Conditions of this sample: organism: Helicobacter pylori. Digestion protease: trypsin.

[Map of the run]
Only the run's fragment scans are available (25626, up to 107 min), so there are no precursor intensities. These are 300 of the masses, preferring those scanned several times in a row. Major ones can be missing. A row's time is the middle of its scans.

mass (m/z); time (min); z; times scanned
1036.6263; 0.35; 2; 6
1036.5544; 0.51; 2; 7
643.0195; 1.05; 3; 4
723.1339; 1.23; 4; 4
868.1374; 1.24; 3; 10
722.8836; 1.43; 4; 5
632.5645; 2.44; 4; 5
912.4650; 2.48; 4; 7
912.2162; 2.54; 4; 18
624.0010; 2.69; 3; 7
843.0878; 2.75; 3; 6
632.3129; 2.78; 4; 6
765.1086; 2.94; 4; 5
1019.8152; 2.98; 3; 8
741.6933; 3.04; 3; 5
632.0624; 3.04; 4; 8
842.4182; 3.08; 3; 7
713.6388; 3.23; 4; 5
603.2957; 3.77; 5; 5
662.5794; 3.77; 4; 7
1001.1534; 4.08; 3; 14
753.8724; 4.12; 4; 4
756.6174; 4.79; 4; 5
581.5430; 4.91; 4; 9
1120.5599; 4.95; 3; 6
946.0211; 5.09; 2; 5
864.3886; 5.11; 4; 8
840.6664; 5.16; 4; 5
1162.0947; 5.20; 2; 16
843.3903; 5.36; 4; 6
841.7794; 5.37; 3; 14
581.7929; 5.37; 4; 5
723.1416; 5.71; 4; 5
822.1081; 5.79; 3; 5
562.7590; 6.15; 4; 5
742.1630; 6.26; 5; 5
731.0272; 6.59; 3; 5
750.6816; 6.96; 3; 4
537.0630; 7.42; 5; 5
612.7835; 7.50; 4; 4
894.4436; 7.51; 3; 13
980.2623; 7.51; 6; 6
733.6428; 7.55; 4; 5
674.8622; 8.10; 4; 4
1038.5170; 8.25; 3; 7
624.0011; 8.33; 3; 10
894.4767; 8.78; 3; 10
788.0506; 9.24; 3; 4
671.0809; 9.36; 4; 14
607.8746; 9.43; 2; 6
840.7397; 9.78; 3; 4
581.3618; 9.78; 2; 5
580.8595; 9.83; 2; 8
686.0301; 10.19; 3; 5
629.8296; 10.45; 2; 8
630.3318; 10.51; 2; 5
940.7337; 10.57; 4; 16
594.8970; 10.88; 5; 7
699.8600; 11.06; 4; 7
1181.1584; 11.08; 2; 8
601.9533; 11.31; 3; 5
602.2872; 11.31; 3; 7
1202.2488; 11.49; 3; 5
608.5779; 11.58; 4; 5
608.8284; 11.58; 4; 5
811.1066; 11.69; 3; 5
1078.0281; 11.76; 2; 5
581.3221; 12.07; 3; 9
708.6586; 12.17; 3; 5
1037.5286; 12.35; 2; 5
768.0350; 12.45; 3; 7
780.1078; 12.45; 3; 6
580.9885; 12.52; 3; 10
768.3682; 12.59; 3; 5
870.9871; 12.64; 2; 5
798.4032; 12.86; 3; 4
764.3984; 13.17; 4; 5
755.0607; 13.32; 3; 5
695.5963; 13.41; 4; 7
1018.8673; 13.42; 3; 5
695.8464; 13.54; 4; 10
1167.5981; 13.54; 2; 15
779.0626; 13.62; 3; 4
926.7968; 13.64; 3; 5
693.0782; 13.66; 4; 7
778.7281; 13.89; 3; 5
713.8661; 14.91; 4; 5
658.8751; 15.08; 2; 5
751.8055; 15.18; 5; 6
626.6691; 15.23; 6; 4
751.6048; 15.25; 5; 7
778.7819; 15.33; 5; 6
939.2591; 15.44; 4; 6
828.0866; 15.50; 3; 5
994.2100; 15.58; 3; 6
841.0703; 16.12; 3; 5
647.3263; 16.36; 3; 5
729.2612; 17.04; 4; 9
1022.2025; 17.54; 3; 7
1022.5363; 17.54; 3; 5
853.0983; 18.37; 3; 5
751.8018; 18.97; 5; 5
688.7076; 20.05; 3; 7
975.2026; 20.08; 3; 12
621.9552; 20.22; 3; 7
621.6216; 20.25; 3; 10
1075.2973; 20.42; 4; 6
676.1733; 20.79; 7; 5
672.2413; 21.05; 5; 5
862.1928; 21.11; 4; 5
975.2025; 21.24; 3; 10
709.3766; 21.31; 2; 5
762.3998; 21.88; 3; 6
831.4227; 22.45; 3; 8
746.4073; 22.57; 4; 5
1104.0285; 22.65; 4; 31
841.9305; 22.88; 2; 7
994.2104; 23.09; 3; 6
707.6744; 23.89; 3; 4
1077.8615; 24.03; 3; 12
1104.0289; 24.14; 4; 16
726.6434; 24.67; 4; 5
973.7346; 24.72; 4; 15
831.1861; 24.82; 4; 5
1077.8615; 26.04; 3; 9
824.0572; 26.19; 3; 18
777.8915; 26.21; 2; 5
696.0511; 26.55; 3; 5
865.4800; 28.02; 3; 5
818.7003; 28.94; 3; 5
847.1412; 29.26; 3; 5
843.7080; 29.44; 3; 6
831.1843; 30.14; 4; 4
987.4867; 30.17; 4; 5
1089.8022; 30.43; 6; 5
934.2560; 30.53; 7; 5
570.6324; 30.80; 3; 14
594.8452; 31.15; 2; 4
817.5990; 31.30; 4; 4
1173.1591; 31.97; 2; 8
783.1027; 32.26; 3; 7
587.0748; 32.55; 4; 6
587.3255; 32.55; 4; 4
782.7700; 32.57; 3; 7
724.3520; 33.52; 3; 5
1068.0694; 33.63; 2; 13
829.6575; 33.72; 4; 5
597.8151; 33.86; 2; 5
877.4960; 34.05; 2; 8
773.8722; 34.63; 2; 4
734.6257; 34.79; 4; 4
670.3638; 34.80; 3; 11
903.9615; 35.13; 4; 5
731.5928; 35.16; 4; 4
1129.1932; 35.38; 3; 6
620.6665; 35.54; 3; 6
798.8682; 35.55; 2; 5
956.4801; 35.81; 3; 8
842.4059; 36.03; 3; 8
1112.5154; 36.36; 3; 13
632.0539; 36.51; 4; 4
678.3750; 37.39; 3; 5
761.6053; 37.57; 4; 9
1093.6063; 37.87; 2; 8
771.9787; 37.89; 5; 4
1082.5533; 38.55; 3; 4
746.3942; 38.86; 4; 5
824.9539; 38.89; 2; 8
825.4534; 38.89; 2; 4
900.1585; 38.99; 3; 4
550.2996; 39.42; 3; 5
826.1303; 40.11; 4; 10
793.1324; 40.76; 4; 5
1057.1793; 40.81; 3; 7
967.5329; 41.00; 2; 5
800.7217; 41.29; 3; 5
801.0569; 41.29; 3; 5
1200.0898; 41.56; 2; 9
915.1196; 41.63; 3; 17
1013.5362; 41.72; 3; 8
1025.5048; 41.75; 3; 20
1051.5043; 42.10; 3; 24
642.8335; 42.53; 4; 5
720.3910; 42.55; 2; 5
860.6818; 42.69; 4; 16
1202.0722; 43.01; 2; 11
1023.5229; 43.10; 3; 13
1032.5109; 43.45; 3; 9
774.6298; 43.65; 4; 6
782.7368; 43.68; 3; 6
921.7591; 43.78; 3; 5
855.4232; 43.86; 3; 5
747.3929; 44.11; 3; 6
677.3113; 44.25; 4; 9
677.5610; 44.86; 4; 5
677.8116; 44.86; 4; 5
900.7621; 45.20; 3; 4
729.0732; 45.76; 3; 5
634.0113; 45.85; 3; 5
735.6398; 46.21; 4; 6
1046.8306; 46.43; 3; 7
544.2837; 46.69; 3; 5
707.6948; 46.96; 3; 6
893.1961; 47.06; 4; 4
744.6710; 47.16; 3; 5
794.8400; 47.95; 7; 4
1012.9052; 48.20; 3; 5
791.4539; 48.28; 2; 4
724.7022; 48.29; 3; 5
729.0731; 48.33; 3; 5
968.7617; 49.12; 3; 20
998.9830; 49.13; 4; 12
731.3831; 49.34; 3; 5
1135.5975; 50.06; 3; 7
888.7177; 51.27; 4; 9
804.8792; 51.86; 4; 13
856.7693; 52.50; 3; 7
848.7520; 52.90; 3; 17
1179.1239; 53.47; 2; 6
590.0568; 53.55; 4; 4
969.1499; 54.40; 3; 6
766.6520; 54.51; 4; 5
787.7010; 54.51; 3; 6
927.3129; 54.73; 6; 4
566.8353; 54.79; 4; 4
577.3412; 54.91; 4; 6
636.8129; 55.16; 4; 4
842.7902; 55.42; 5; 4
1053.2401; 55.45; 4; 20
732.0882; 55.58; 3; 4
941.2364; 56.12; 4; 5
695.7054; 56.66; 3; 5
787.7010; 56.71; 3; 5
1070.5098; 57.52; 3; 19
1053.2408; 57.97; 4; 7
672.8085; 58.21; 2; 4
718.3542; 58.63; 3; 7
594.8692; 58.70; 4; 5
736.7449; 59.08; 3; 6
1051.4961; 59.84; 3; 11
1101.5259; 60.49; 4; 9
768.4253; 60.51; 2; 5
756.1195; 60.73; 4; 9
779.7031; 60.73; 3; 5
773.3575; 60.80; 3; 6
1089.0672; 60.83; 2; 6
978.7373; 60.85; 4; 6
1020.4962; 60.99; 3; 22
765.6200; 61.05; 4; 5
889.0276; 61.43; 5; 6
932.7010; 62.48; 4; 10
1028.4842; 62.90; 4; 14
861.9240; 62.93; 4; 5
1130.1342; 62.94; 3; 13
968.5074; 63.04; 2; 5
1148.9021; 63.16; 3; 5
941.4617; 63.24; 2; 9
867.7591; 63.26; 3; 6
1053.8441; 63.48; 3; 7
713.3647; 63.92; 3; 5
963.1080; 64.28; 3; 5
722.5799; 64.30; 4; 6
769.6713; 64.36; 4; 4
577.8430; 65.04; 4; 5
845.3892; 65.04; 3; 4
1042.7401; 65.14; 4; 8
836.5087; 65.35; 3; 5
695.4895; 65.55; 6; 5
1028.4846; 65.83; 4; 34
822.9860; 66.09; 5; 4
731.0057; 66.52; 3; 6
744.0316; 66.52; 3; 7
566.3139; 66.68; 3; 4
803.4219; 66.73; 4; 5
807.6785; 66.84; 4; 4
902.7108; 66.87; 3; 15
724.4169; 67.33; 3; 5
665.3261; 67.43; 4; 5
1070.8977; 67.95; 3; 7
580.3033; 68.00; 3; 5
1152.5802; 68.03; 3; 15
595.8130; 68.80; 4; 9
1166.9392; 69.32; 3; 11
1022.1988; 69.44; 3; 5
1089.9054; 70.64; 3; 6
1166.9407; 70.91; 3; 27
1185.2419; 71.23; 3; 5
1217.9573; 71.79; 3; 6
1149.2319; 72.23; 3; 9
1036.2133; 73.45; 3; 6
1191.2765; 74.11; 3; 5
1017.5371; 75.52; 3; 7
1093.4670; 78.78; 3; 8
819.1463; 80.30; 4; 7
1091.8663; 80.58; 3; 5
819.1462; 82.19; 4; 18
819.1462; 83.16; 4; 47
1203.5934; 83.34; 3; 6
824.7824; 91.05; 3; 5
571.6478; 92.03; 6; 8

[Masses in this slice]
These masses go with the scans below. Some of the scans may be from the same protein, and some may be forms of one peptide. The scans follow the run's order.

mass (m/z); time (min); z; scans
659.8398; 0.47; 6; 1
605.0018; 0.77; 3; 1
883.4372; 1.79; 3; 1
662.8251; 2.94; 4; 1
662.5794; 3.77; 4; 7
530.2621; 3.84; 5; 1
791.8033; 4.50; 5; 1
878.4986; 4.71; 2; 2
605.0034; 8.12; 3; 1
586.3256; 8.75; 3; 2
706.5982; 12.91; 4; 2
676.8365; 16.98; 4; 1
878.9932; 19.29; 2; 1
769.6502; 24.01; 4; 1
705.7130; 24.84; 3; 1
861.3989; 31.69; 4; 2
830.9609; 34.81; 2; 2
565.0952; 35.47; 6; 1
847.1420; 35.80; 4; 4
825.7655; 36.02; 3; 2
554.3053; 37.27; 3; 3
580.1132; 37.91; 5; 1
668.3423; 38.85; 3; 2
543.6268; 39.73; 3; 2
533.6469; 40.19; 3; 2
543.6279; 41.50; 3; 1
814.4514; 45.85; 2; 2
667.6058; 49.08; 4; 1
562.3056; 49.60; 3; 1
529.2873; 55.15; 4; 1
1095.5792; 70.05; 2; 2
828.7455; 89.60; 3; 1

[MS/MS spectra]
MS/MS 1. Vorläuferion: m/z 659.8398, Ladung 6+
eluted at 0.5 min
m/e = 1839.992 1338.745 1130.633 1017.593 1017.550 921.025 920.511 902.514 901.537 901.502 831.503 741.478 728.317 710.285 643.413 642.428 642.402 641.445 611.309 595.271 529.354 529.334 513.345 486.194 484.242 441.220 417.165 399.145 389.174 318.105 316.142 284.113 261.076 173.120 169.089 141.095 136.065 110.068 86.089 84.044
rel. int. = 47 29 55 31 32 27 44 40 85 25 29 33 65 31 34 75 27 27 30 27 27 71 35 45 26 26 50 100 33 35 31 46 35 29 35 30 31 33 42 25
Interpreted peaks:
| m/z | ion |
|---|---|
| 831.503 | y7 |
| 1017.550 | y9 |
| 1130.633 | y10 |
| 1338.745 | y12 |
| 1839.992 | y17 |
| 920.511 | y17++ |
| 84.044 | Imm-Q-NH3 |
| 110.068 | Imm-H |
Proposed peptides:
1. NGSITSVQAVYVPADDLTDPAPASVFAHLDATTVLNRK	low, 60%
Source protein: ATP synthase subunit beta (atpD, Q9ZK81), if the peptide is right

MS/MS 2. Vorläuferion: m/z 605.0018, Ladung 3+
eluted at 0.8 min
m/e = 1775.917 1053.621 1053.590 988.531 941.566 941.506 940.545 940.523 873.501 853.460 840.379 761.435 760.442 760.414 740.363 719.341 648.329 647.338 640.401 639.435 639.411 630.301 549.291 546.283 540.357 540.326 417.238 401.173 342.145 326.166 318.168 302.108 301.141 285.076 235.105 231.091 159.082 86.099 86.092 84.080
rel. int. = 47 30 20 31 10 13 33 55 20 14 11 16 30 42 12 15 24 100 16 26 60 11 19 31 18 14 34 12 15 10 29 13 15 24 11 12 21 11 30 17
Interpreted peaks:
| m/z | ion |
|---|---|
| 417.238 | y4 |
| 546.283 | y5 |
| 647.338 | y6 |
| 760.414 | y7 |
| 873.501 | y8 |
| 988.531 | y9 |
| 540.357 | b5 |
| 639.411 | b6 |
| 940.523 | b8 |
| 1053.621 | b9 |
| 630.301 | y6-NH3 |
| 84.080 | Imm-K-NH3 |
Proposed peptides:
1. K[+57.0215]AGILVWDLITEVNGK	very low, 35%
2. [+57.0215]-KAGILVWDLITEVNGK	very low, 25%
Source protein: Do family serine endopeptidase (F7218_01640, A0A7K1NYY1), if the peptide is right

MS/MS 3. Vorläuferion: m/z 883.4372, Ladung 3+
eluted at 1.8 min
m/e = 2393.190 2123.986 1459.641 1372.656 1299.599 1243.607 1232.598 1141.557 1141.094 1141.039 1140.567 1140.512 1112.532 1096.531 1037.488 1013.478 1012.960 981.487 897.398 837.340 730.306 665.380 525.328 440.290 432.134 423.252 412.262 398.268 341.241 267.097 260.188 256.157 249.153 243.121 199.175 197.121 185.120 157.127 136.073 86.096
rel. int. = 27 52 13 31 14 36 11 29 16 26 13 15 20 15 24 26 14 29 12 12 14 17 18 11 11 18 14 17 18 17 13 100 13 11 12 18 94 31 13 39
Interpreted peaks:
| m/z | ion |
|---|---|
| 423.252 | y3 |
| 665.380 | y5 |
| 981.487 | y8 |
| 1096.531 | y9 |
| 1243.607 | y10 |
| 1012.960 | y17++ |
| 2123.986 | y18 |
| 2393.190 | y21 |
| 1232.598 | y22++ |
| 432.134 | internal N[+0.9840]SND |
| 86.096 | Imm-L/I |
| 136.073 | Imm-Y |
Proposed peptides:
1. LAALGVVDSEIAHEFN[+0.9840]SNDLEYLK	fairly high, 85%
Source protein: a variant or close relative of Isoleucine--tRNA ligase (ileS, A0AAE7P5F0)

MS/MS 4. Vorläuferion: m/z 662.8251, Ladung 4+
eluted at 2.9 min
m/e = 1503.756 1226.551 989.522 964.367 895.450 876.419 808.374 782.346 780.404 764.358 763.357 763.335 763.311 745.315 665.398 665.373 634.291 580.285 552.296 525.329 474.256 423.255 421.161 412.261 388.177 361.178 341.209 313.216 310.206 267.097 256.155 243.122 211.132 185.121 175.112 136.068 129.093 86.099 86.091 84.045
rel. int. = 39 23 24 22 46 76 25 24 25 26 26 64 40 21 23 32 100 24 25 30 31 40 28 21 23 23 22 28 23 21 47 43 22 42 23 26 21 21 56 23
Interpreted peaks:
| m/z | ion |
|---|---|
| 423.255 | y3 |
| 552.296 | y4 |
| 665.373 | y5 |
| 780.404 | y6 |
| 895.450 | y7 |
| 525.329 | b6 |
| 1226.551 | y10-NH3 |
| 782.346 | y13-NH3++ |
Proposed peptides:
1. LAALGVVDSEIAHEFNSN[+0.9840]DLEYLK	low, 40%
2. LAALGVVDSEIAHEFN[+0.9840]SNDLEYLK	very low, 25%
3. LAALGVVDSEIAHEFNSNDLEYLK selected as M+1	very low, 15%
Source protein: a variant or close relative of Isoleucine--tRNA ligase (ileS, A0AAE7P5F0), if the peptide is right

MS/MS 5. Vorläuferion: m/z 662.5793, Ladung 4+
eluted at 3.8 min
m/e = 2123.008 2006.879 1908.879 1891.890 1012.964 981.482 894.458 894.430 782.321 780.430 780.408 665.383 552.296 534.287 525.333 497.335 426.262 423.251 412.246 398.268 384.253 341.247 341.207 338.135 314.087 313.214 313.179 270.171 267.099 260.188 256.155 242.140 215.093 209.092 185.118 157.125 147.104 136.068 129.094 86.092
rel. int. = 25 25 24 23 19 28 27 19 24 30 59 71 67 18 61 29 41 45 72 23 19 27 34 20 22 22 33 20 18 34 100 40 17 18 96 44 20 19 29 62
Compared with scan 3, the neutral mass is about 1.00 Da lighter. Shared peaks include that scan's y3, y5 and y8. Moved by the same mass: that scan's y18 to 2123.008.
Interpreted peaks:
| m/z | ion |
|---|---|
| 423.251 | y3 |
| 552.296 | y4 |
| 665.383 | y5 |
| 780.408 | y6 |
| 894.458 | y7 |
| 981.482 | y8 |
| 1908.879 | y16 |
| 2123.008 | y18 |
| 426.262 | b5 |
| 525.333 | b6 |
| 534.287 | y4-H2O |
| 1891.890 | y16-NH3 |
| 2006.879 | y17-NH3 |
Proposed peptides:
1. LAALGVVDSEIAHEFNSNDLEYLK	fairly high, 90%
Source protein: a variant or close relative of Isoleucine--tRNA ligase (ileS, A0AAE7P5F0)

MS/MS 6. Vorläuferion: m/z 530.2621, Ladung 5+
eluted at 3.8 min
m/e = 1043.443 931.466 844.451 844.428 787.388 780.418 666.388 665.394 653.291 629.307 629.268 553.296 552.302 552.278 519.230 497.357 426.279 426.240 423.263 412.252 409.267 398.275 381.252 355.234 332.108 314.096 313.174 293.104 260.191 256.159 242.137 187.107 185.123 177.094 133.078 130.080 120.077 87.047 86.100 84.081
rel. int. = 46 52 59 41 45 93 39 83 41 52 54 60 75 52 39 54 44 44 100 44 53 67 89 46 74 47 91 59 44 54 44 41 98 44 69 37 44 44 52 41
The same neutral mass as scan 5, at another charge and at about the same time. The peaks in common include that scan's y4, y5 and y6.
Interpreted peaks:
| m/z | ion |
|---|---|
| 423.263 | y3 |
| 552.302 | y4 |
| 665.394 | y5 |
| 780.418 | y6 |
| 426.279 | b5 |
| 84.081 | Imm-K-NH3 |
| 86.100 | Imm-L/I |
Proposed peptides:
1. LAALGVVDSEIAHEFNSNDLEYLK	low, 60%
Source protein: a variant or close relative of Isoleucine--tRNA ligase (ileS, A0AAE7P5F0), if the peptide is right

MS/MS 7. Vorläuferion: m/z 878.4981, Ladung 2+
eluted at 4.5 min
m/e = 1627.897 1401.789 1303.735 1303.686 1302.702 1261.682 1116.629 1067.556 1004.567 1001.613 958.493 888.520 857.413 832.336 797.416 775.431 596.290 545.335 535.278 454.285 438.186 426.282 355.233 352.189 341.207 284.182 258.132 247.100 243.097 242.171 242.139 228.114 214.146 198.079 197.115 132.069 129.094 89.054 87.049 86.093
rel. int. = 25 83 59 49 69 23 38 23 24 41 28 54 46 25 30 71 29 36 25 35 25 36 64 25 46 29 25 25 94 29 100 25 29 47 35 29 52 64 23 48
Interpreted peaks:
| m/z | ion |
|---|---|
| 545.335 | y5 |
| 775.431 | y7 |
| 888.520 | y8 |
| 1001.613 | y9 |
| 1116.629 | y10 |
| 1302.702 | y11 |
| 1401.789 | y12 |
| 355.233 | b4 |
| 86.093 | Imm-L/I |
Proposed peptides:
1. AGILVWDLITEVNGKK	fairly high, 90%
Source protein: Do family serine endopeptidase (F7218_01640, A0A7K1NYY1)

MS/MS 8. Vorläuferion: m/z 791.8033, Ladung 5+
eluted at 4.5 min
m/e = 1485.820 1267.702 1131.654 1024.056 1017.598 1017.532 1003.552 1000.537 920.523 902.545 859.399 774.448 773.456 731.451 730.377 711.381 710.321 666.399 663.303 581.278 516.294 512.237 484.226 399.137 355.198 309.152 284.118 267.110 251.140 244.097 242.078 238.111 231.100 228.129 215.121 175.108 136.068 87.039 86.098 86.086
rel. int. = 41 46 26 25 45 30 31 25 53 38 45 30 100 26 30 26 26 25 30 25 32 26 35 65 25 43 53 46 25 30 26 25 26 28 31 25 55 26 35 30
Interpreted peaks:
| m/z | ion |
|---|---|
| 902.545 | y8 |
| 1267.702 | y11 |
| 1485.820 | y13 |
| 920.523 | y17++ |
| 859.399 | b9 |
| 1000.537 | y9-NH3 |
| 242.078 | b3-H2O |
| 355.198 | internal PASV |
| 512.237 | internal PADDL |
| 86.098 | Imm-L/I |
Proposed peptides:
1. N[+0.9840]GSITSVQAVYVPADDLTDPAPASVFAHLDATTVLNRK	low, 40%
2. NGSITSVQAVYVPADDLTDPAPASVFAHLDATTVLNRK selected as M+1	very low, 15%
Source protein: ATP synthase subunit beta (atpD, Q9ZK81), if the peptide is right

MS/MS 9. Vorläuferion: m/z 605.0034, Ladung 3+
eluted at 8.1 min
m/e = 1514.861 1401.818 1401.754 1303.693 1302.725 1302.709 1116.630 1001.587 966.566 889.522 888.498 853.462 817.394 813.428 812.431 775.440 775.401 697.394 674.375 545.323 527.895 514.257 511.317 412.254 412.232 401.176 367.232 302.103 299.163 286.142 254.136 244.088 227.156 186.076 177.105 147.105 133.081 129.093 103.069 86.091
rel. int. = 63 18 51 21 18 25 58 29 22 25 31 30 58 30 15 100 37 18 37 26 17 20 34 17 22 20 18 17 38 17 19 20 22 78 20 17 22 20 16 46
Compared with scan 7, the neutral mass is about 57.01 Da heavier. Recurring here: scan 7's y7, y10 and y11.
Interpreted peaks:
| m/z | ion |
|---|---|
| 674.375 | y6 |
| 775.440 | y7 |
| 888.498 | y8 |
| 1001.587 | y9 |
| 1116.630 | y10 |
| 1302.709 | y11 |
| 1401.754 | y12 |
| 1514.861 | y13 |
| 412.254 | b4 |
| 511.317 | b5 |
| 697.394 | b6 |
| 812.431 | b7 |
| 401.176 | internal VWD |
Proposed peptides:
1. [+57.0215]-AGILVWDLITEVNGKK	medium, 65%
Source protein: Do family serine endopeptidase (F7218_01640, A0A7K1NYY1), if the peptide is right

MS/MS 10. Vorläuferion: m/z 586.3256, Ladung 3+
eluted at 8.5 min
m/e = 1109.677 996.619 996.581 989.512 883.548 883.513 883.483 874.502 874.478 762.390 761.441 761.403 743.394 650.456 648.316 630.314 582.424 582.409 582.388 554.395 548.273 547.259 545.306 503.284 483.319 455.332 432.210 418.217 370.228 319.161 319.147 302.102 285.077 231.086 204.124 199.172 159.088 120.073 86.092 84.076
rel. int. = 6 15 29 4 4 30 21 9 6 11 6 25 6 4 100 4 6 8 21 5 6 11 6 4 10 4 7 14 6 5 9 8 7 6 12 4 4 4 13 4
Interpreted peaks:
| m/z | ion |
|---|---|
| 319.161 | y3 |
| 648.316 | y6 |
| 761.403 | y7 |
| 874.478 | y8 |
| 989.512 | y9 |
| 582.388 | b6 |
| 883.513 | b8 |
| 996.581 | b9 |
| 1109.677 | b10 |
| 630.314 | y6-H2O |
| 743.394 | y7-H2O |
Proposed peptides:
1. KAGILVWDLITEVN[+0.9840]GK	fairly high, 85%
Source protein: Do family serine endopeptidase (F7218_01640, A0A7K1NYY1)

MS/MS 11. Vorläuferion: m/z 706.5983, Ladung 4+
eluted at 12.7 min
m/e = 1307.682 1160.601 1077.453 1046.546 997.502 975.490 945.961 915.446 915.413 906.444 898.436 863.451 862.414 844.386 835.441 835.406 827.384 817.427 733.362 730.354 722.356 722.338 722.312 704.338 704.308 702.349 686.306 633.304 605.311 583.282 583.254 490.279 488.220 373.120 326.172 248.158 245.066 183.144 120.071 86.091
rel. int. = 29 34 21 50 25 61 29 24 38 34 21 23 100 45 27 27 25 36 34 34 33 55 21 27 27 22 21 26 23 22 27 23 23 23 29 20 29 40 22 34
Interpreted peaks:
| m/z | ion |
|---|---|
| 248.158 | y2 |
| 490.279 | y4 |
| 605.311 | y5 |
| 733.362 | y6 |
| 862.414 | y7 |
| 975.490 | y8 |
| 1046.546 | y9 |
| 1160.601 | y10 |
| 722.338 | b7 |
| 835.406 | b8 |
| 844.386 | y7-H2O |
| 704.338 | b7-H2O |
| 702.349 | parent-NH3++++ |
Proposed peptides:
1. TASDIYALVPIDEQFNAIEQDEITK	fairly high, 90%
Source protein: RNA polymerase sigma factor FliA (HK440_02960, A0AAE7ANX7)

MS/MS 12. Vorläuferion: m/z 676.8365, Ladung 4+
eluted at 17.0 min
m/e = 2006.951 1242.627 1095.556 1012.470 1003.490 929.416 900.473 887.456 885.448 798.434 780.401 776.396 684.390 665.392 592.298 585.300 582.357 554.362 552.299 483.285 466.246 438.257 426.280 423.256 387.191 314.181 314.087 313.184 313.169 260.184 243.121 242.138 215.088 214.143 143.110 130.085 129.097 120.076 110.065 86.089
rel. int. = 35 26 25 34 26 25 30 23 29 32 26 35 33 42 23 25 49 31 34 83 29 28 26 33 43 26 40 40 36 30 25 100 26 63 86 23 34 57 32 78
Interpreted peaks:
| m/z | ion |
|---|---|
| 423.256 | y3 |
| 552.299 | y4 |
| 665.392 | y5 |
| 780.401 | y6 |
| 1012.470 | y17++ |
| 313.184 | b3 |
| 483.285 | b5 |
| 582.357 | b6 |
| 130.085 | y1-NH3 |
| 554.362 | a6 |
Proposed peptides:
1. [+57.0215]-LAALGVVDSEIAHEFNSNDLEYLK	low, 40%
Source protein: a variant or close relative of Isoleucine--tRNA ligase (ileS, A0AAE7P5F0), if the peptide is right

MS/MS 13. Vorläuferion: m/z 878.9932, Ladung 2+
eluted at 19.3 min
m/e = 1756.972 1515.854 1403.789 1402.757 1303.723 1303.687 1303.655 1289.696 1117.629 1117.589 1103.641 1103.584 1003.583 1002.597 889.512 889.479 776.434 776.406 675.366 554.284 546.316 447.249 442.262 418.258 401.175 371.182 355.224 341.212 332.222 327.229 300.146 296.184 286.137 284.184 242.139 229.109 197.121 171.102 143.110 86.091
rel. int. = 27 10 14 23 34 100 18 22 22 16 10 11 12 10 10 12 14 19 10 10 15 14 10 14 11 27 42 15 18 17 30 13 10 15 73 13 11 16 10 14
Compared with scan 7, this peptide measures about 0.99 Da heavier. Moved by the same mass: that scan's y5 to 546.316, y7 to 776.406, y8 to 889.512, y9 to 1002.597, y10 to 1117.629.
Interpreted peaks:
| m/z | ion |
|---|---|
| 447.249 | y4 |
| 546.316 | y5 |
| 675.366 | y6 |
| 776.406 | y7 |
| 889.512 | y8 |
| 1002.597 | y9 |
| 1117.629 | y10 |
| 1303.687 | y11 |
| 1402.757 | y12 |
| 1515.854 | y13 |
| 1756.972 | parent |
Proposed peptides:
1. AGILVWDLITEVN[+0.9840]GKK	fairly high, 90%
Source protein: Do family serine endopeptidase (F7218_01640, A0A7K1NYY1)

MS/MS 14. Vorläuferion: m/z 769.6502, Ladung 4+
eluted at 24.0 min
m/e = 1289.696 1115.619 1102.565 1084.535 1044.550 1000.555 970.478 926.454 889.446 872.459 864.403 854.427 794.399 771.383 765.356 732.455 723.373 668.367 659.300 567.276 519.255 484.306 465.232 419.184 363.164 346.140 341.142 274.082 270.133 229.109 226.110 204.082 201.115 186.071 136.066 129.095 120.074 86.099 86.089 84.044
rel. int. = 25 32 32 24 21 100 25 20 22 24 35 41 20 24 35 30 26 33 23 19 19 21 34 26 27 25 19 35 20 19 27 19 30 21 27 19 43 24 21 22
Interpreted peaks:
| m/z | ion |
|---|---|
| 1000.555 | y8 |
| 794.399 | y13++ |
| 1044.550 | y19++ |
| 889.446 | b8 |
| 1102.565 | b11 |
| 771.383 | b7-NH3 |
| 1084.535 | b11-H2O |
| 346.140 | internal VMD |
| 668.367 | internal PTRLAE |
| 84.044 | Imm-E-H2O |
| 86.099 | Imm-L/I |
Proposed peptides:
1. QPHPQSLTVGGVTSVMDILDPTRLAEWK	low, 60%
Source protein: Nickel-dependent hydrogenase large subunit (F7218_07490, A0A7K1P1Y1), if the peptide is right

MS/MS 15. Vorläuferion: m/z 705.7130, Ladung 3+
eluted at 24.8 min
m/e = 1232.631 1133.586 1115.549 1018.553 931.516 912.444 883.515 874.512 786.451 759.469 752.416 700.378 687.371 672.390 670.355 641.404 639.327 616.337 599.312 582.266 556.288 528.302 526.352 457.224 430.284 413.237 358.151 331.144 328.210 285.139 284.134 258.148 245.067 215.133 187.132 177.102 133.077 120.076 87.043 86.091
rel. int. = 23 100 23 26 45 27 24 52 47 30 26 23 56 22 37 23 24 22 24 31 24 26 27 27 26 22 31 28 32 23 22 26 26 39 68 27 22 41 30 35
Interpreted peaks:
| m/z | ion |
|---|---|
| 759.469 | y7 |
| 931.516 | y9 |
| 1018.553 | y10 |
| 1133.586 | y11 |
| 1232.631 | y12 |
| 526.352 | b5 |
| 641.404 | b6 |
| 883.515 | b8 |
| 328.210 | y6-NH3++ |
| 1115.549 | y11-H2O |
| 752.416 | b7-H2O |
Proposed peptides:
1. TILVVDEIVDSGN[+0.9840]SLEAVLK	fairly high, 85%
Source protein: Nicotinate phosphoribosyltransferase (B0X64_05790, A0A2A6T1S7)

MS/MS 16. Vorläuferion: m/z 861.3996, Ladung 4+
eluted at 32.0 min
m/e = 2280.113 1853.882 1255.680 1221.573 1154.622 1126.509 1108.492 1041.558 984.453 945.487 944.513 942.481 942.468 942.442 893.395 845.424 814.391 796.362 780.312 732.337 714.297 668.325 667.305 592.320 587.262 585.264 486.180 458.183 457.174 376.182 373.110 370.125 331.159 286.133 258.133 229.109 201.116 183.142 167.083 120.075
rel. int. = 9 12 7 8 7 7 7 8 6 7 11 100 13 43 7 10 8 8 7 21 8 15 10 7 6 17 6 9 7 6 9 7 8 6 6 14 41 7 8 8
Interpreted peaks:
| m/z | ion |
|---|---|
| 585.264 | y4 |
| 732.337 | y5 |
| 845.424 | y6 |
| 942.468 | y7 |
| 1154.622 | y9 |
| 1255.680 | y10 |
| 376.182 | b3 |
| 1853.882 | y15-H2O |
Proposed peptides:
1. DIFTNNDC[+57.0215]AIGNVHPC[+57.0215]DIMTLVPIFH[+57.0215]DEK	very low, 25%
2. DIFTNNDC[+57.0215]AIGNVHPC[+57.0215]DIMTLVPIFHDE[+57.0215]K	very low, 5%
3. DIFTNNDC[+57.0215]AIGNVHPC[+57.0215]DIMTLVPIFHD[+57.0215]EK	very low, 5%
Source protein: Acetone carboxylase subunit alpha (F7209_03990, A0ABD6HIV7), if the peptide is right

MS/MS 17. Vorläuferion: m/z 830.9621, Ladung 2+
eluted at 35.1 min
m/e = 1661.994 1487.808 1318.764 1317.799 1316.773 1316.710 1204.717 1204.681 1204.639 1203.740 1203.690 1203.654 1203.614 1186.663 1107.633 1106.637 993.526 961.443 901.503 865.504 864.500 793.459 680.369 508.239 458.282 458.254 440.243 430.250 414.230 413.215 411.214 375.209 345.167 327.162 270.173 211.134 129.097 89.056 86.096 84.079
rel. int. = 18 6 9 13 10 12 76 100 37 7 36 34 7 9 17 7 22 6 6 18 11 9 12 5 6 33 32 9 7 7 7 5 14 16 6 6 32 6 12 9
Interpreted peaks:
| m/z | ion |
|---|---|
| 680.369 | y6 |
| 793.459 | y7 |
| 864.500 | y8 |
| 993.526 | y9 |
| 1106.637 | y10 |
| 1203.690 | y11 |
| 1316.773 | y12 |
| 458.254 | b4 |
| 1316.710 | b12 |
| 1186.663 | y11-NH3 |
| 327.162 | b3-H2O |
| 440.243 | b4-H2O |
| 86.096 | Imm-L/I |
Proposed peptides:
1. DTKLPLEALFSTLGR	high, 99%
Source protein: Nickel-dependent hydrogenase large subunit (F7218_07490, A0A7K1P1Y1)

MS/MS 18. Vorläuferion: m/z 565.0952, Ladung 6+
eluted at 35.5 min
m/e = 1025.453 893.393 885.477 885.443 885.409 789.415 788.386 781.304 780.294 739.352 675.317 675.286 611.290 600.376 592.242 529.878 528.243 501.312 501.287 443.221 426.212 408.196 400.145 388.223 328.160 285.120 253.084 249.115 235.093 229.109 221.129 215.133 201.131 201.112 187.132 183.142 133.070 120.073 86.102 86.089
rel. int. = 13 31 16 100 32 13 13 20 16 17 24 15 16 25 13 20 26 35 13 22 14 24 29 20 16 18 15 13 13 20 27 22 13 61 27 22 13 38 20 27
Interpreted peaks:
| m/z | ion |
|---|---|
| 528.243 | y4 |
| 675.317 | y5 |
| 788.386 | y6 |
| 885.443 | y7 |
| 443.221 | y7++ |
Proposed peptides:
1. DIFTNNDC[+57.0215]AIGNVHPC[+57.0215]DIMTLVPIFHDEK	low, 60%
Source protein: Acetone carboxylase subunit alpha (F7209_03990, A0ABD6HIV7), if the peptide is right

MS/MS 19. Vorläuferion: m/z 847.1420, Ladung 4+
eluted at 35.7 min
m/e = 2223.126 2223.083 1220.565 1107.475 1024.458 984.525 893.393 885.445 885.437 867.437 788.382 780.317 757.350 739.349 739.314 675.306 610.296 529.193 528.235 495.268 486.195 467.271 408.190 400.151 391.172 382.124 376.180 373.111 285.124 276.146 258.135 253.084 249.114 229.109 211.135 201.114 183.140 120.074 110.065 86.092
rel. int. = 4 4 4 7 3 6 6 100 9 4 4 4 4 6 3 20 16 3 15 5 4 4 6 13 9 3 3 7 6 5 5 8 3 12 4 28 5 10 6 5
Interpreted peaks:
| m/z | ion |
|---|---|
| 391.172 | y3 |
| 528.235 | y4 |
| 675.306 | y5 |
| 788.382 | y6 |
| 885.445 | y7 |
| 984.525 | y8 |
| 376.180 | b3 |
| 867.437 | y7-H2O |
| 486.195 | internal PC[+57.0215]DI |
| 495.268 | internal PIFH |
| 610.296 | internal PIFHD |
Proposed peptides:
1. DIFTNNDC[+57.0215]AIGNVHPC[+57.0215]DIMTLVPIFHDEK	low, 60%
Source protein: Acetone carboxylase subunit alpha (F7209_03990, A0ABD6HIV7), if the peptide is right

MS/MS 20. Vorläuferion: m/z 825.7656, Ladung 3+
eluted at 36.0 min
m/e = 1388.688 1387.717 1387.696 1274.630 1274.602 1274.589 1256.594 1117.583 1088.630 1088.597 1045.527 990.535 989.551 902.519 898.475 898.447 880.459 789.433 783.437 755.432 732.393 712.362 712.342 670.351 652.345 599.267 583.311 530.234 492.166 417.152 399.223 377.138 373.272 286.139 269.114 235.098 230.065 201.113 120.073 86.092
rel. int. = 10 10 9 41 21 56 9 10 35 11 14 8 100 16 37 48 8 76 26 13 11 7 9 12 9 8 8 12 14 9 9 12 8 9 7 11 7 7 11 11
Interpreted peaks:
| m/z | ion |
|---|---|
| 789.433 | y7 |
| 902.519 | y8 |
| 989.551 | y9 |
| 1088.630 | y10 |
| 583.311 | b5 |
| 670.351 | b6 |
| 783.437 | b7 |
| 898.475 | b8 |
| 1045.527 | b9 |
| 1274.602 | b11 |
| 1387.696 | b12 |
| 652.345 | b6-H2O |
| 880.459 | b8-H2O |
| 1256.594 | b11-H2O |
Proposed peptides:
1. ERLPSSIDFNDLVSIGTEELIK	fairly high, 90%
Source protein: RNA polymerase sigma factor FliA (HK440_02960, A0AAE7ANX7)

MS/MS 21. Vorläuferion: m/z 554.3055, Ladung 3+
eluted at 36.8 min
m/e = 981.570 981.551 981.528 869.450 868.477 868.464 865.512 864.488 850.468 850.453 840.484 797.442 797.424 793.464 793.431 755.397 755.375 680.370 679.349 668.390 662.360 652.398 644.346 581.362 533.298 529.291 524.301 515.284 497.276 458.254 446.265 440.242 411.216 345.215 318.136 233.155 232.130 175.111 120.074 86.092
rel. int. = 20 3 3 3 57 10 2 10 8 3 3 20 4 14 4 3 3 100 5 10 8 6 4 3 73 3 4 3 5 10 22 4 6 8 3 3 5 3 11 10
The same neutral mass as scan 17, in a different charge state, but 2 min later. The peaks in common include scan 17's b4, y6, y7 and y8.
Interpreted peaks:
| m/z | ion |
|---|---|
| 446.265 | y4 |
| 533.298 | y5 |
| 680.370 | y6 |
| 793.464 | y7 |
| 864.488 | y8 |
| 497.276 | y9++ |
| 458.254 | b4 |
| 668.390 | b6 |
| 797.442 | b7 |
| 868.477 | b8 |
| 981.570 | b9 |
| 515.284 | y5-H2O |
| 662.360 | y6-H2O |
| 440.242 | b4-H2O |
| 850.468 | b8-H2O |
| 840.484 | a8 |
Proposed peptides:
1. DTKLPLEALFSTLGR	high, 99%
Source protein: Nickel-dependent hydrogenase large subunit (F7218_07490, A0A7K1P1Y1)

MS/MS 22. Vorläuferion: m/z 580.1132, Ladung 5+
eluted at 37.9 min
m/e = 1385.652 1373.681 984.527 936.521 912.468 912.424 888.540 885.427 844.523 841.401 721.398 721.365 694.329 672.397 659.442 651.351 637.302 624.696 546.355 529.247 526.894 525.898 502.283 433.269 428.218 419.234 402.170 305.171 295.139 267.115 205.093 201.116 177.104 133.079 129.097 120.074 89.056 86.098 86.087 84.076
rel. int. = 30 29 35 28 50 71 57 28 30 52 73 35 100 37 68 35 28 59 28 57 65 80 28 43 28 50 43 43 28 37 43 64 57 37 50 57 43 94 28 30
Interpreted peaks:
| m/z | ion |
|---|---|
| 433.269 | y4 |
| 546.355 | y5 |
| 659.442 | y6 |
| 888.540 | y8 |
| 936.521 | y17++ |
| 624.696 | y17+++ |
| 637.302 | b7 |
| 694.329 | b8 |
| 841.401 | b9 |
| 912.424 | b10 |
| 86.098 | Imm-L/I |
Proposed peptides:
1. TGGNHGIGFAIPSNMVKDIVTQLIKTGK	fairly high, 90%
Source protein: Do family serine endopeptidase (F7218_01640, A0A7K1NYY1)

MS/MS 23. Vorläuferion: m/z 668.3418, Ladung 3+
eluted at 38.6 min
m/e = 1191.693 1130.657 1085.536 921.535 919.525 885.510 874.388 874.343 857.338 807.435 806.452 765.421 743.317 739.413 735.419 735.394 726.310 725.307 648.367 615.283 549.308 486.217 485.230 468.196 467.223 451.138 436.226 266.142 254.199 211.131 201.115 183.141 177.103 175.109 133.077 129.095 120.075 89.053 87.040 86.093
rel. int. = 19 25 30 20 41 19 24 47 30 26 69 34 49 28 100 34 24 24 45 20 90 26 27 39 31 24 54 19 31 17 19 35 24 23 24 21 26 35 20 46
Interpreted peaks:
| m/z | ion |
|---|---|
| 436.226 | y3 |
| 549.308 | y4 |
| 648.367 | y5 |
| 806.452 | y7 |
| 919.525 | y8 |
| 485.230 | b5 |
| 743.317 | b7 |
| 874.343 | b8 |
| 467.223 | b5-H2O |
| 725.307 | b7-H2O |
| 857.338 | b8-NH3 |
Proposed peptides:
1. EAANVEEMPLIASVIFNR	fairly high, 90%
Source protein: Endolytic murein transglycosylase (mltG, A0ABD7CCF3)

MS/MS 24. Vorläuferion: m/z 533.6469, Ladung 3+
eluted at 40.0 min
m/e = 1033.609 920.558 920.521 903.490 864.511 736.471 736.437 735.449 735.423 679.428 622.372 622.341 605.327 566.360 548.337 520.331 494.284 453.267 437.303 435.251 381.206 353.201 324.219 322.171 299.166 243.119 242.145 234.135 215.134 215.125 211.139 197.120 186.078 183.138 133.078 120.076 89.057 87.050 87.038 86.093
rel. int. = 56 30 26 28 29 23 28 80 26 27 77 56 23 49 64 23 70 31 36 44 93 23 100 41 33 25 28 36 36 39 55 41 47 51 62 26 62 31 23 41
Interpreted peaks:
| m/z | ion |
|---|---|
| 381.206 | y3 |
| 735.449 | y6 |
| 920.521 | y8 |
| 1033.609 | y9 |
| 453.267 | b4 |
| 566.360 | b5 |
| 679.428 | b6 |
| 736.471 | b7 |
| 864.511 | b8 |
| 605.327 | y5-NH3 |
| 903.490 | y8-NH3 |
| 322.171 | b3-H2O |
| 548.337 | b5-H2O |
Proposed peptides:
1. ELPLILGQLQIFSK	fairly high, 90%
Source protein: ABC transporter substrate-binding protein (EC547_04330, A0AB37UZZ7)

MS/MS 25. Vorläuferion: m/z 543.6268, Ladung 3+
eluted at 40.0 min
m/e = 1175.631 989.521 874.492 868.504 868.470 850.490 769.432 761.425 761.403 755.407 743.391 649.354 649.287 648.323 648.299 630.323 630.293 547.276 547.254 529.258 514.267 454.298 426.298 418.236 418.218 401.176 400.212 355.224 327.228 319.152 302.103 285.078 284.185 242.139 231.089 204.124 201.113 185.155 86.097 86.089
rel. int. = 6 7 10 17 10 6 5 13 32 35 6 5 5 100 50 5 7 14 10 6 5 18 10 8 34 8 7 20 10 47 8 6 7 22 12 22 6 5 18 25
Compared with scan 10, this peptide measures about 128.10 Da lighter. Recurring here: that scan's y6, y7, y8 and y9. Shifted by that mass: that scan's b6 to 454.298 (b5 here), b8 to 755.407 (b7 here), b9 to 868.504 (b8 here).
Interpreted peaks:
| m/z | ion |
|---|---|
| 418.236 | y4 |
| 547.276 | y5 |
| 648.323 | y6 |
| 761.403 | y7 |
| 874.492 | y8 |
| 989.521 | y9 |
| 454.298 | b5 |
| 755.407 | b7 |
| 868.504 | b8 |
| 529.258 | y5-H2O |
| 630.323 | y6-H2O |
| 743.391 | y7-H2O |
| 850.490 | b8-H2O |
| 514.267 | internal LVWD |
| 86.097 | Imm-L/I |
Proposed peptides:
1. AGILVWDLITEVN[+0.9840]GK	fairly high, 90%
Source protein: Do family serine endopeptidase (F7218_01640, A0A7K1NYY1)

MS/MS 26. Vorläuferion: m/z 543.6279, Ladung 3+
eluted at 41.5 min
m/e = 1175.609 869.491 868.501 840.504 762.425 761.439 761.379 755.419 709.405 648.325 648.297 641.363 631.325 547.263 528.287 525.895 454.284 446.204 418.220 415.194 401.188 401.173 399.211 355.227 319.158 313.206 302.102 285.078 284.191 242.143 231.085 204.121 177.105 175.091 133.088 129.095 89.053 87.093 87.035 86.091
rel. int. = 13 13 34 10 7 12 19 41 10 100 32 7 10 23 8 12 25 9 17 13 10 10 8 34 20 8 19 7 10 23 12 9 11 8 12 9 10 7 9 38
Interpreted peaks: no ion series assigned
Proposed peptides: not identified

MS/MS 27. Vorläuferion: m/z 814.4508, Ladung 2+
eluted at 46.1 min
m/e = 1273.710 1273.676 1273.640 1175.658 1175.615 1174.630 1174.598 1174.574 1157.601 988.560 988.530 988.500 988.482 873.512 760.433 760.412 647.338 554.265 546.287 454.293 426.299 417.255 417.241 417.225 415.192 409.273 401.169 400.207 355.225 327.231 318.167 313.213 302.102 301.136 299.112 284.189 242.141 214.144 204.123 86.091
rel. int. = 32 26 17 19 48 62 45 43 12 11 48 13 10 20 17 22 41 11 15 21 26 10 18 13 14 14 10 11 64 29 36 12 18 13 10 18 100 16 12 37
Compared with scan 25, the neutral mass is about 0.97 Da lighter. Shifted by that mass: scan 25's y6 to 647.338, y8 to 873.512, y9 to 988.530.
Interpreted peaks:
| m/z | ion |
|---|---|
| 417.241 | y4 |
| 546.287 | y5 |
| 647.338 | y6 |
| 760.412 | y7 |
| 873.512 | y8 |
| 988.530 | y9 |
| 1174.598 | y10 |
| 1273.676 | y11 |
| 1157.601 | y10-NH3 |
Proposed peptides:
1. AGILVWDLITEVNGK	high, 99%
Source protein: Do family serine endopeptidase (F7218_01640, A0A7K1NYY1)

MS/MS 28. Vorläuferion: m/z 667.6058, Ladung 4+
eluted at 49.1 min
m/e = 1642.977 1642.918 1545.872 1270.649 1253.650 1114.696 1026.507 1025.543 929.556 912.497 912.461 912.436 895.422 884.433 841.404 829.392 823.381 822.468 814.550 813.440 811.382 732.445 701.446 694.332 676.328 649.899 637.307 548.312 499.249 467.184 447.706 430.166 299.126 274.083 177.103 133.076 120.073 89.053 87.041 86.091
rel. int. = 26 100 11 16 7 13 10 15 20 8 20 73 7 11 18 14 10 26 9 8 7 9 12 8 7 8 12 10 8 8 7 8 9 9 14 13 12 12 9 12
Interpreted peaks:
| m/z | ion |
|---|---|
| 701.446 | y6 |
| 814.550 | y7 |
| 929.556 | y8 |
| 1114.696 | y9 |
| 1545.872 | y13 |
| 1642.918 | y14 |
| 548.312 | y14+++ |
| 637.307 | b7 |
| 694.332 | b8 |
| 841.404 | b9 |
| 912.436 | b10 |
| 813.440 | y14-NH3++ |
| 676.328 | b8-H2O |
| 823.381 | b9-H2O |
| 895.422 | b10-NH3 |
| 447.706 | b10-H2O++ |
Proposed peptides:
1. TGGNHGIGFAIPSNMVK[+57.0215]DIVTQLIK	very low, 35%
Source protein: Do family serine endopeptidase (F7218_01640, A0A7K1NYY1), if the peptide is right

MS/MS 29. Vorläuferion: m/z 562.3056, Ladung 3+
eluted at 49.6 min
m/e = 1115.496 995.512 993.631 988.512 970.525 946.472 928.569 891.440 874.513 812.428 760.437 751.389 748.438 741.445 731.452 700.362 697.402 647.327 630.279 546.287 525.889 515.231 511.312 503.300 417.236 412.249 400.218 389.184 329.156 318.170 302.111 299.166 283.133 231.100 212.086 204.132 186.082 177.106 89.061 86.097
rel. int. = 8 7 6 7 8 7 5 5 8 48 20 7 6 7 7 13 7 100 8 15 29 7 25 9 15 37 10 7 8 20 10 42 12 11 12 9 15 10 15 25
Against scan 27, the neutral mass is about 57.01 Da heavier. Shared peaks include scan 27's y4, y5, y6 and y9.
Interpreted peaks:
| m/z | ion |
|---|---|
| 204.132 | y2 |
| 318.170 | y3 |
| 417.236 | y4 |
| 546.287 | y5 |
| 647.327 | y6 |
| 988.512 | y9 |
| 186.082 | b2 |
| 299.166 | b3 |
| 412.249 | b4 |
| 511.312 | b5 |
| 697.402 | b6 |
| 812.428 | b7 |
| 400.218 | y4-NH3 |
| 970.525 | y9-H2O |
| 302.111 | internal WD |
| 86.097 | Imm-L/I |
Proposed peptides:
1. [+57.0215]-AGILVWDLITEVNGK	medium, 75%
Source protein: Do family serine endopeptidase (F7218_01640, A0A7K1NYY1), if the peptide is right

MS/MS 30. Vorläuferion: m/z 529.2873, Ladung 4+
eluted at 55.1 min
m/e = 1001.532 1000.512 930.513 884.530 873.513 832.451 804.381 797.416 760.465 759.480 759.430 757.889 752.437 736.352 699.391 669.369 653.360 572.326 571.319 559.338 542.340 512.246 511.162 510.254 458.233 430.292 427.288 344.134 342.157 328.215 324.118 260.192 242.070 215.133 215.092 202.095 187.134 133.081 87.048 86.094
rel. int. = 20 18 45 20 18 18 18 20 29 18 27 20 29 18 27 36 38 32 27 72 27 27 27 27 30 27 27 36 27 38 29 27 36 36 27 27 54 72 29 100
Interpreted peaks:
| m/z | ion |
|---|---|
| 260.192 | y2 |
| 430.292 | y4 |
| 559.338 | y5 |
| 873.513 | y8 |
| 930.513 | y9 |
| 215.133 | b2 |
| 328.215 | b3 |
| 427.288 | b4 |
| 1000.512 | y10-NH3 |
| 86.094 | Imm-L/I |
Proposed peptides:
1. TILVVDEIVDSGNSLEAVLK	fairly high, 90%
Source protein: Nicotinate phosphoribosyltransferase (B0X64_05790, A0A2A6T1S7)

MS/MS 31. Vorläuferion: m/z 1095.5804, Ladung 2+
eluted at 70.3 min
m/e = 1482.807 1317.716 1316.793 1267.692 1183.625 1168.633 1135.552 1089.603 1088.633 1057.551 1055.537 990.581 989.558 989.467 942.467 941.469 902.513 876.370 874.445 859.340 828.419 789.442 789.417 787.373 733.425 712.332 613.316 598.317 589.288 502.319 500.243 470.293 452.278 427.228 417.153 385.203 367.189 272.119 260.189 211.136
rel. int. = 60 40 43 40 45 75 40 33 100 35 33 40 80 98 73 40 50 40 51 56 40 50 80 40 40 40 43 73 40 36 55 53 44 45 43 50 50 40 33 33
Compared with scan 20, this peptide measures about 285.13 Da lighter. Recurring here: scan 20's y7, y8, y9 and y10. Moved by the same mass: that scan's b11 to 989.467 (b9 here).
Interpreted peaks:
| m/z | ion |
|---|---|
| 502.319 | y4 |
| 789.442 | y7 |
| 902.513 | y8 |
| 989.558 | y9 |
| 1088.633 | y10 |
| 789.417 | y14++ |
| 385.203 | b4 |
| 613.316 | b6 |
| 874.445 | b8 |
| 989.467 | b9 |
Proposed peptides:
1. LPSSIDFNDLVSIGTEELIK	fairly high, 90%
Source protein: RNA polymerase sigma factor FliA (HK440_02960, A0AAE7ANX7)

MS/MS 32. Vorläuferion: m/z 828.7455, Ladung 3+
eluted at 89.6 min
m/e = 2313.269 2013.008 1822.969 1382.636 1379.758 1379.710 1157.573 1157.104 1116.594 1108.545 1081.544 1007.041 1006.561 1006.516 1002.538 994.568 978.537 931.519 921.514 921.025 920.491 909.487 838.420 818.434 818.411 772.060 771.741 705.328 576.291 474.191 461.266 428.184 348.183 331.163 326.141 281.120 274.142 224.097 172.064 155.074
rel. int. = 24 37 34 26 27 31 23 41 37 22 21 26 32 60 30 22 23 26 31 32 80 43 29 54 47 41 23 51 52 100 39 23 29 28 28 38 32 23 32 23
Interpreted peaks:
| m/z | ion |
|---|---|
| 348.183 | y3 |
| 461.266 | y4 |
| 576.291 | y5 |
| 705.328 | y6 |
| 818.434 | y7 |
| 931.519 | y8 |
| 1002.538 | y9 |
| 1116.594 | y10 |
| 920.491 | y16++ |
| 1006.516 | y18++ |
| 1108.545 | y20++ |
| 1157.104 | y21++ |
| 326.141 | b4 |
| 331.163 | y3-NH3 |
| 1822.969 | y16-NH3 |
| 474.191 | internal PGFGD |
Proposed peptides:
1. [+57.0215]-GGPGFGDPIERDLNAILEDLNSK	medium, 70%
Source protein: Acetone carboxylase subunit alpha (F7209_03990, A0ABD6HIV7), if the peptide is right

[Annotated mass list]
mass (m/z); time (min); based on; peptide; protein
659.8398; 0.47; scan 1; NGSITSVQAVYVPADDLTDPAPASVFAHLDATTVLNRK (uncertain); atpD, if the peptide is right
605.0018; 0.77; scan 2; K[+57.0215]AGILVWDLITEVNGK (only a guess); Do family serine endopeptidase (A0A7K1NYY1), if the peptide is right
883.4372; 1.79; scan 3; LAALGVVDSEIAHEFN[+0.9840]SNDLEYLK; a variant or close relative of ileS
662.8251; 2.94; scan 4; LAALGVVDSEIAHEFNSN[+0.9840]DLEYLK (only a guess); a variant or close relative of ileS, if the peptide is right
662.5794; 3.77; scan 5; LAALGVVDSEIAHEFNSNDLEYLK; a variant or close relative of ileS
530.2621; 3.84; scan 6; LAALGVVDSEIAHEFNSNDLEYLK (uncertain); a variant or close relative of ileS, if the peptide is right
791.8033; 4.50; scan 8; N[+0.9840]GSITSVQAVYVPADDLTDPAPASVFAHLDATTVLNRK (only a guess); atpD, if the peptide is right
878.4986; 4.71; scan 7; AGILVWDLITEVNGKK; Do family serine endopeptidase (A0A7K1NYY1)
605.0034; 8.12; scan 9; [+57.0215]-AGILVWDLITEVNGKK (uncertain); Do family serine endopeptidase (A0A7K1NYY1), if the peptide is right
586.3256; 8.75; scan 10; KAGILVWDLITEVN[+0.9840]GK; Do family serine endopeptidase (A0A7K1NYY1)
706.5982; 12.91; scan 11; TASDIYALVPIDEQFNAIEQDEITK; RNA polymerase sigma factor FliA (A0AAE7ANX7)
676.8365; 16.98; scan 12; [+57.0215]-LAALGVVDSEIAHEFNSNDLEYLK (only a guess); a variant or close relative of ileS, if the peptide is right
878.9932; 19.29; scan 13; AGILVWDLITEVN[+0.9840]GKK; Do family serine endopeptidase (A0A7K1NYY1)
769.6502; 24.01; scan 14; QPHPQSLTVGGVTSVMDILDPTRLAEWK (uncertain); Nickel-dependent hydrogenase large subunit (A0A7K1P1Y1), if the peptide is right
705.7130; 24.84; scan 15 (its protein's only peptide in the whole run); TILVVDEIVDSGN[+0.9840]SLEAVLK; Nicotinate phosphoribosyltransferase (A0A2A6T1S7) (rests on one peptide)
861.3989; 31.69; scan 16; DIFTNNDC[+57.0215]AIGNVHPC[+57.0215]DIMTLVPIFH[+57.0215]DEK (only a guess); Acetone carboxylase subunit alpha (A0ABD6HIV7), if the peptide is right
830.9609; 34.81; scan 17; DTKLPLEALFSTLGR; Nickel-dependent hydrogenase large subunit (A0A7K1P1Y1)
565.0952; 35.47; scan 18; DIFTNNDC[+57.0215]AIGNVHPC[+57.0215]DIMTLVPIFHDEK (uncertain); Acetone carboxylase subunit alpha (A0ABD6HIV7), if the peptide is right
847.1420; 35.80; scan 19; DIFTNNDC[+57.0215]AIGNVHPC[+57.0215]DIMTLVPIFHDEK (uncertain); Acetone carboxylase subunit alpha (A0ABD6HIV7), if the peptide is right
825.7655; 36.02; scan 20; ERLPSSIDFNDLVSIGTEELIK; RNA polymerase sigma factor FliA (A0AAE7ANX7)
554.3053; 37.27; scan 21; DTKLPLEALFSTLGR; Nickel-dependent hydrogenase large subunit (A0A7K1P1Y1)
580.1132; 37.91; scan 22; TGGNHGIGFAIPSNMVKDIVTQLIKTGK; Do family serine endopeptidase (A0A7K1NYY1)
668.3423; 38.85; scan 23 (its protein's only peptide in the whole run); EAANVEEMPLIASVIFNR; mltG (rests on one peptide)
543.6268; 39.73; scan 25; AGILVWDLITEVN[+0.9840]GK; Do family serine endopeptidase (A0A7K1NYY1)
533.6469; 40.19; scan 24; ELPLILGQLQIFSK; ABC transporter substrate-binding protein (A0AB37UZZ7)
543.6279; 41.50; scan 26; unassigned; -
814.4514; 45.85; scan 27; AGILVWDLITEVNGK; Do family serine endopeptidase (A0A7K1NYY1)
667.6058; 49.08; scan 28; TGGNHGIGFAIPSNMVK[+57.0215]DIVTQLIK (only a guess); Do family serine endopeptidase (A0A7K1NYY1), if the peptide is right
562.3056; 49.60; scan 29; [+57.0215]-AGILVWDLITEVNGK (uncertain); Do family serine endopeptidase (A0A7K1NYY1), if the peptide is right
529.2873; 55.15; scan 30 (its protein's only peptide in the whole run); TILVVDEIVDSGNSLEAVLK; Nicotinate phosphoribosyltransferase (A0A2A6T1S7) (rests on one peptide)
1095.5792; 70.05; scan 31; LPSSIDFNDLVSIGTEELIK; RNA polymerase sigma factor FliA (A0AAE7ANX7)
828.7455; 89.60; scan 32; [+57.0215]-GGPGFGDPIERDLNAILEDLNSK (uncertain); Acetone carboxylase subunit alpha (A0ABD6HIV7), if the peptide is right

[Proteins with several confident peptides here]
- Scans 7, 10, 13, 22, 25 and 27: 4 peptides of Do family serine endopeptidase (F7218_01640, A0A7K1NYY1). These scans cover residues 244-271 and 311-327 of its 476 residues. Scans 2, 9, 28 and 29 may belong here too.
- Scans 11, 20 and 31: 3 peptides of RNA polymerase sigma factor FliA (HK440_02960, A0AAE7ANX7). These scans cover residues 61-82 and 164-188 of its 258 residues.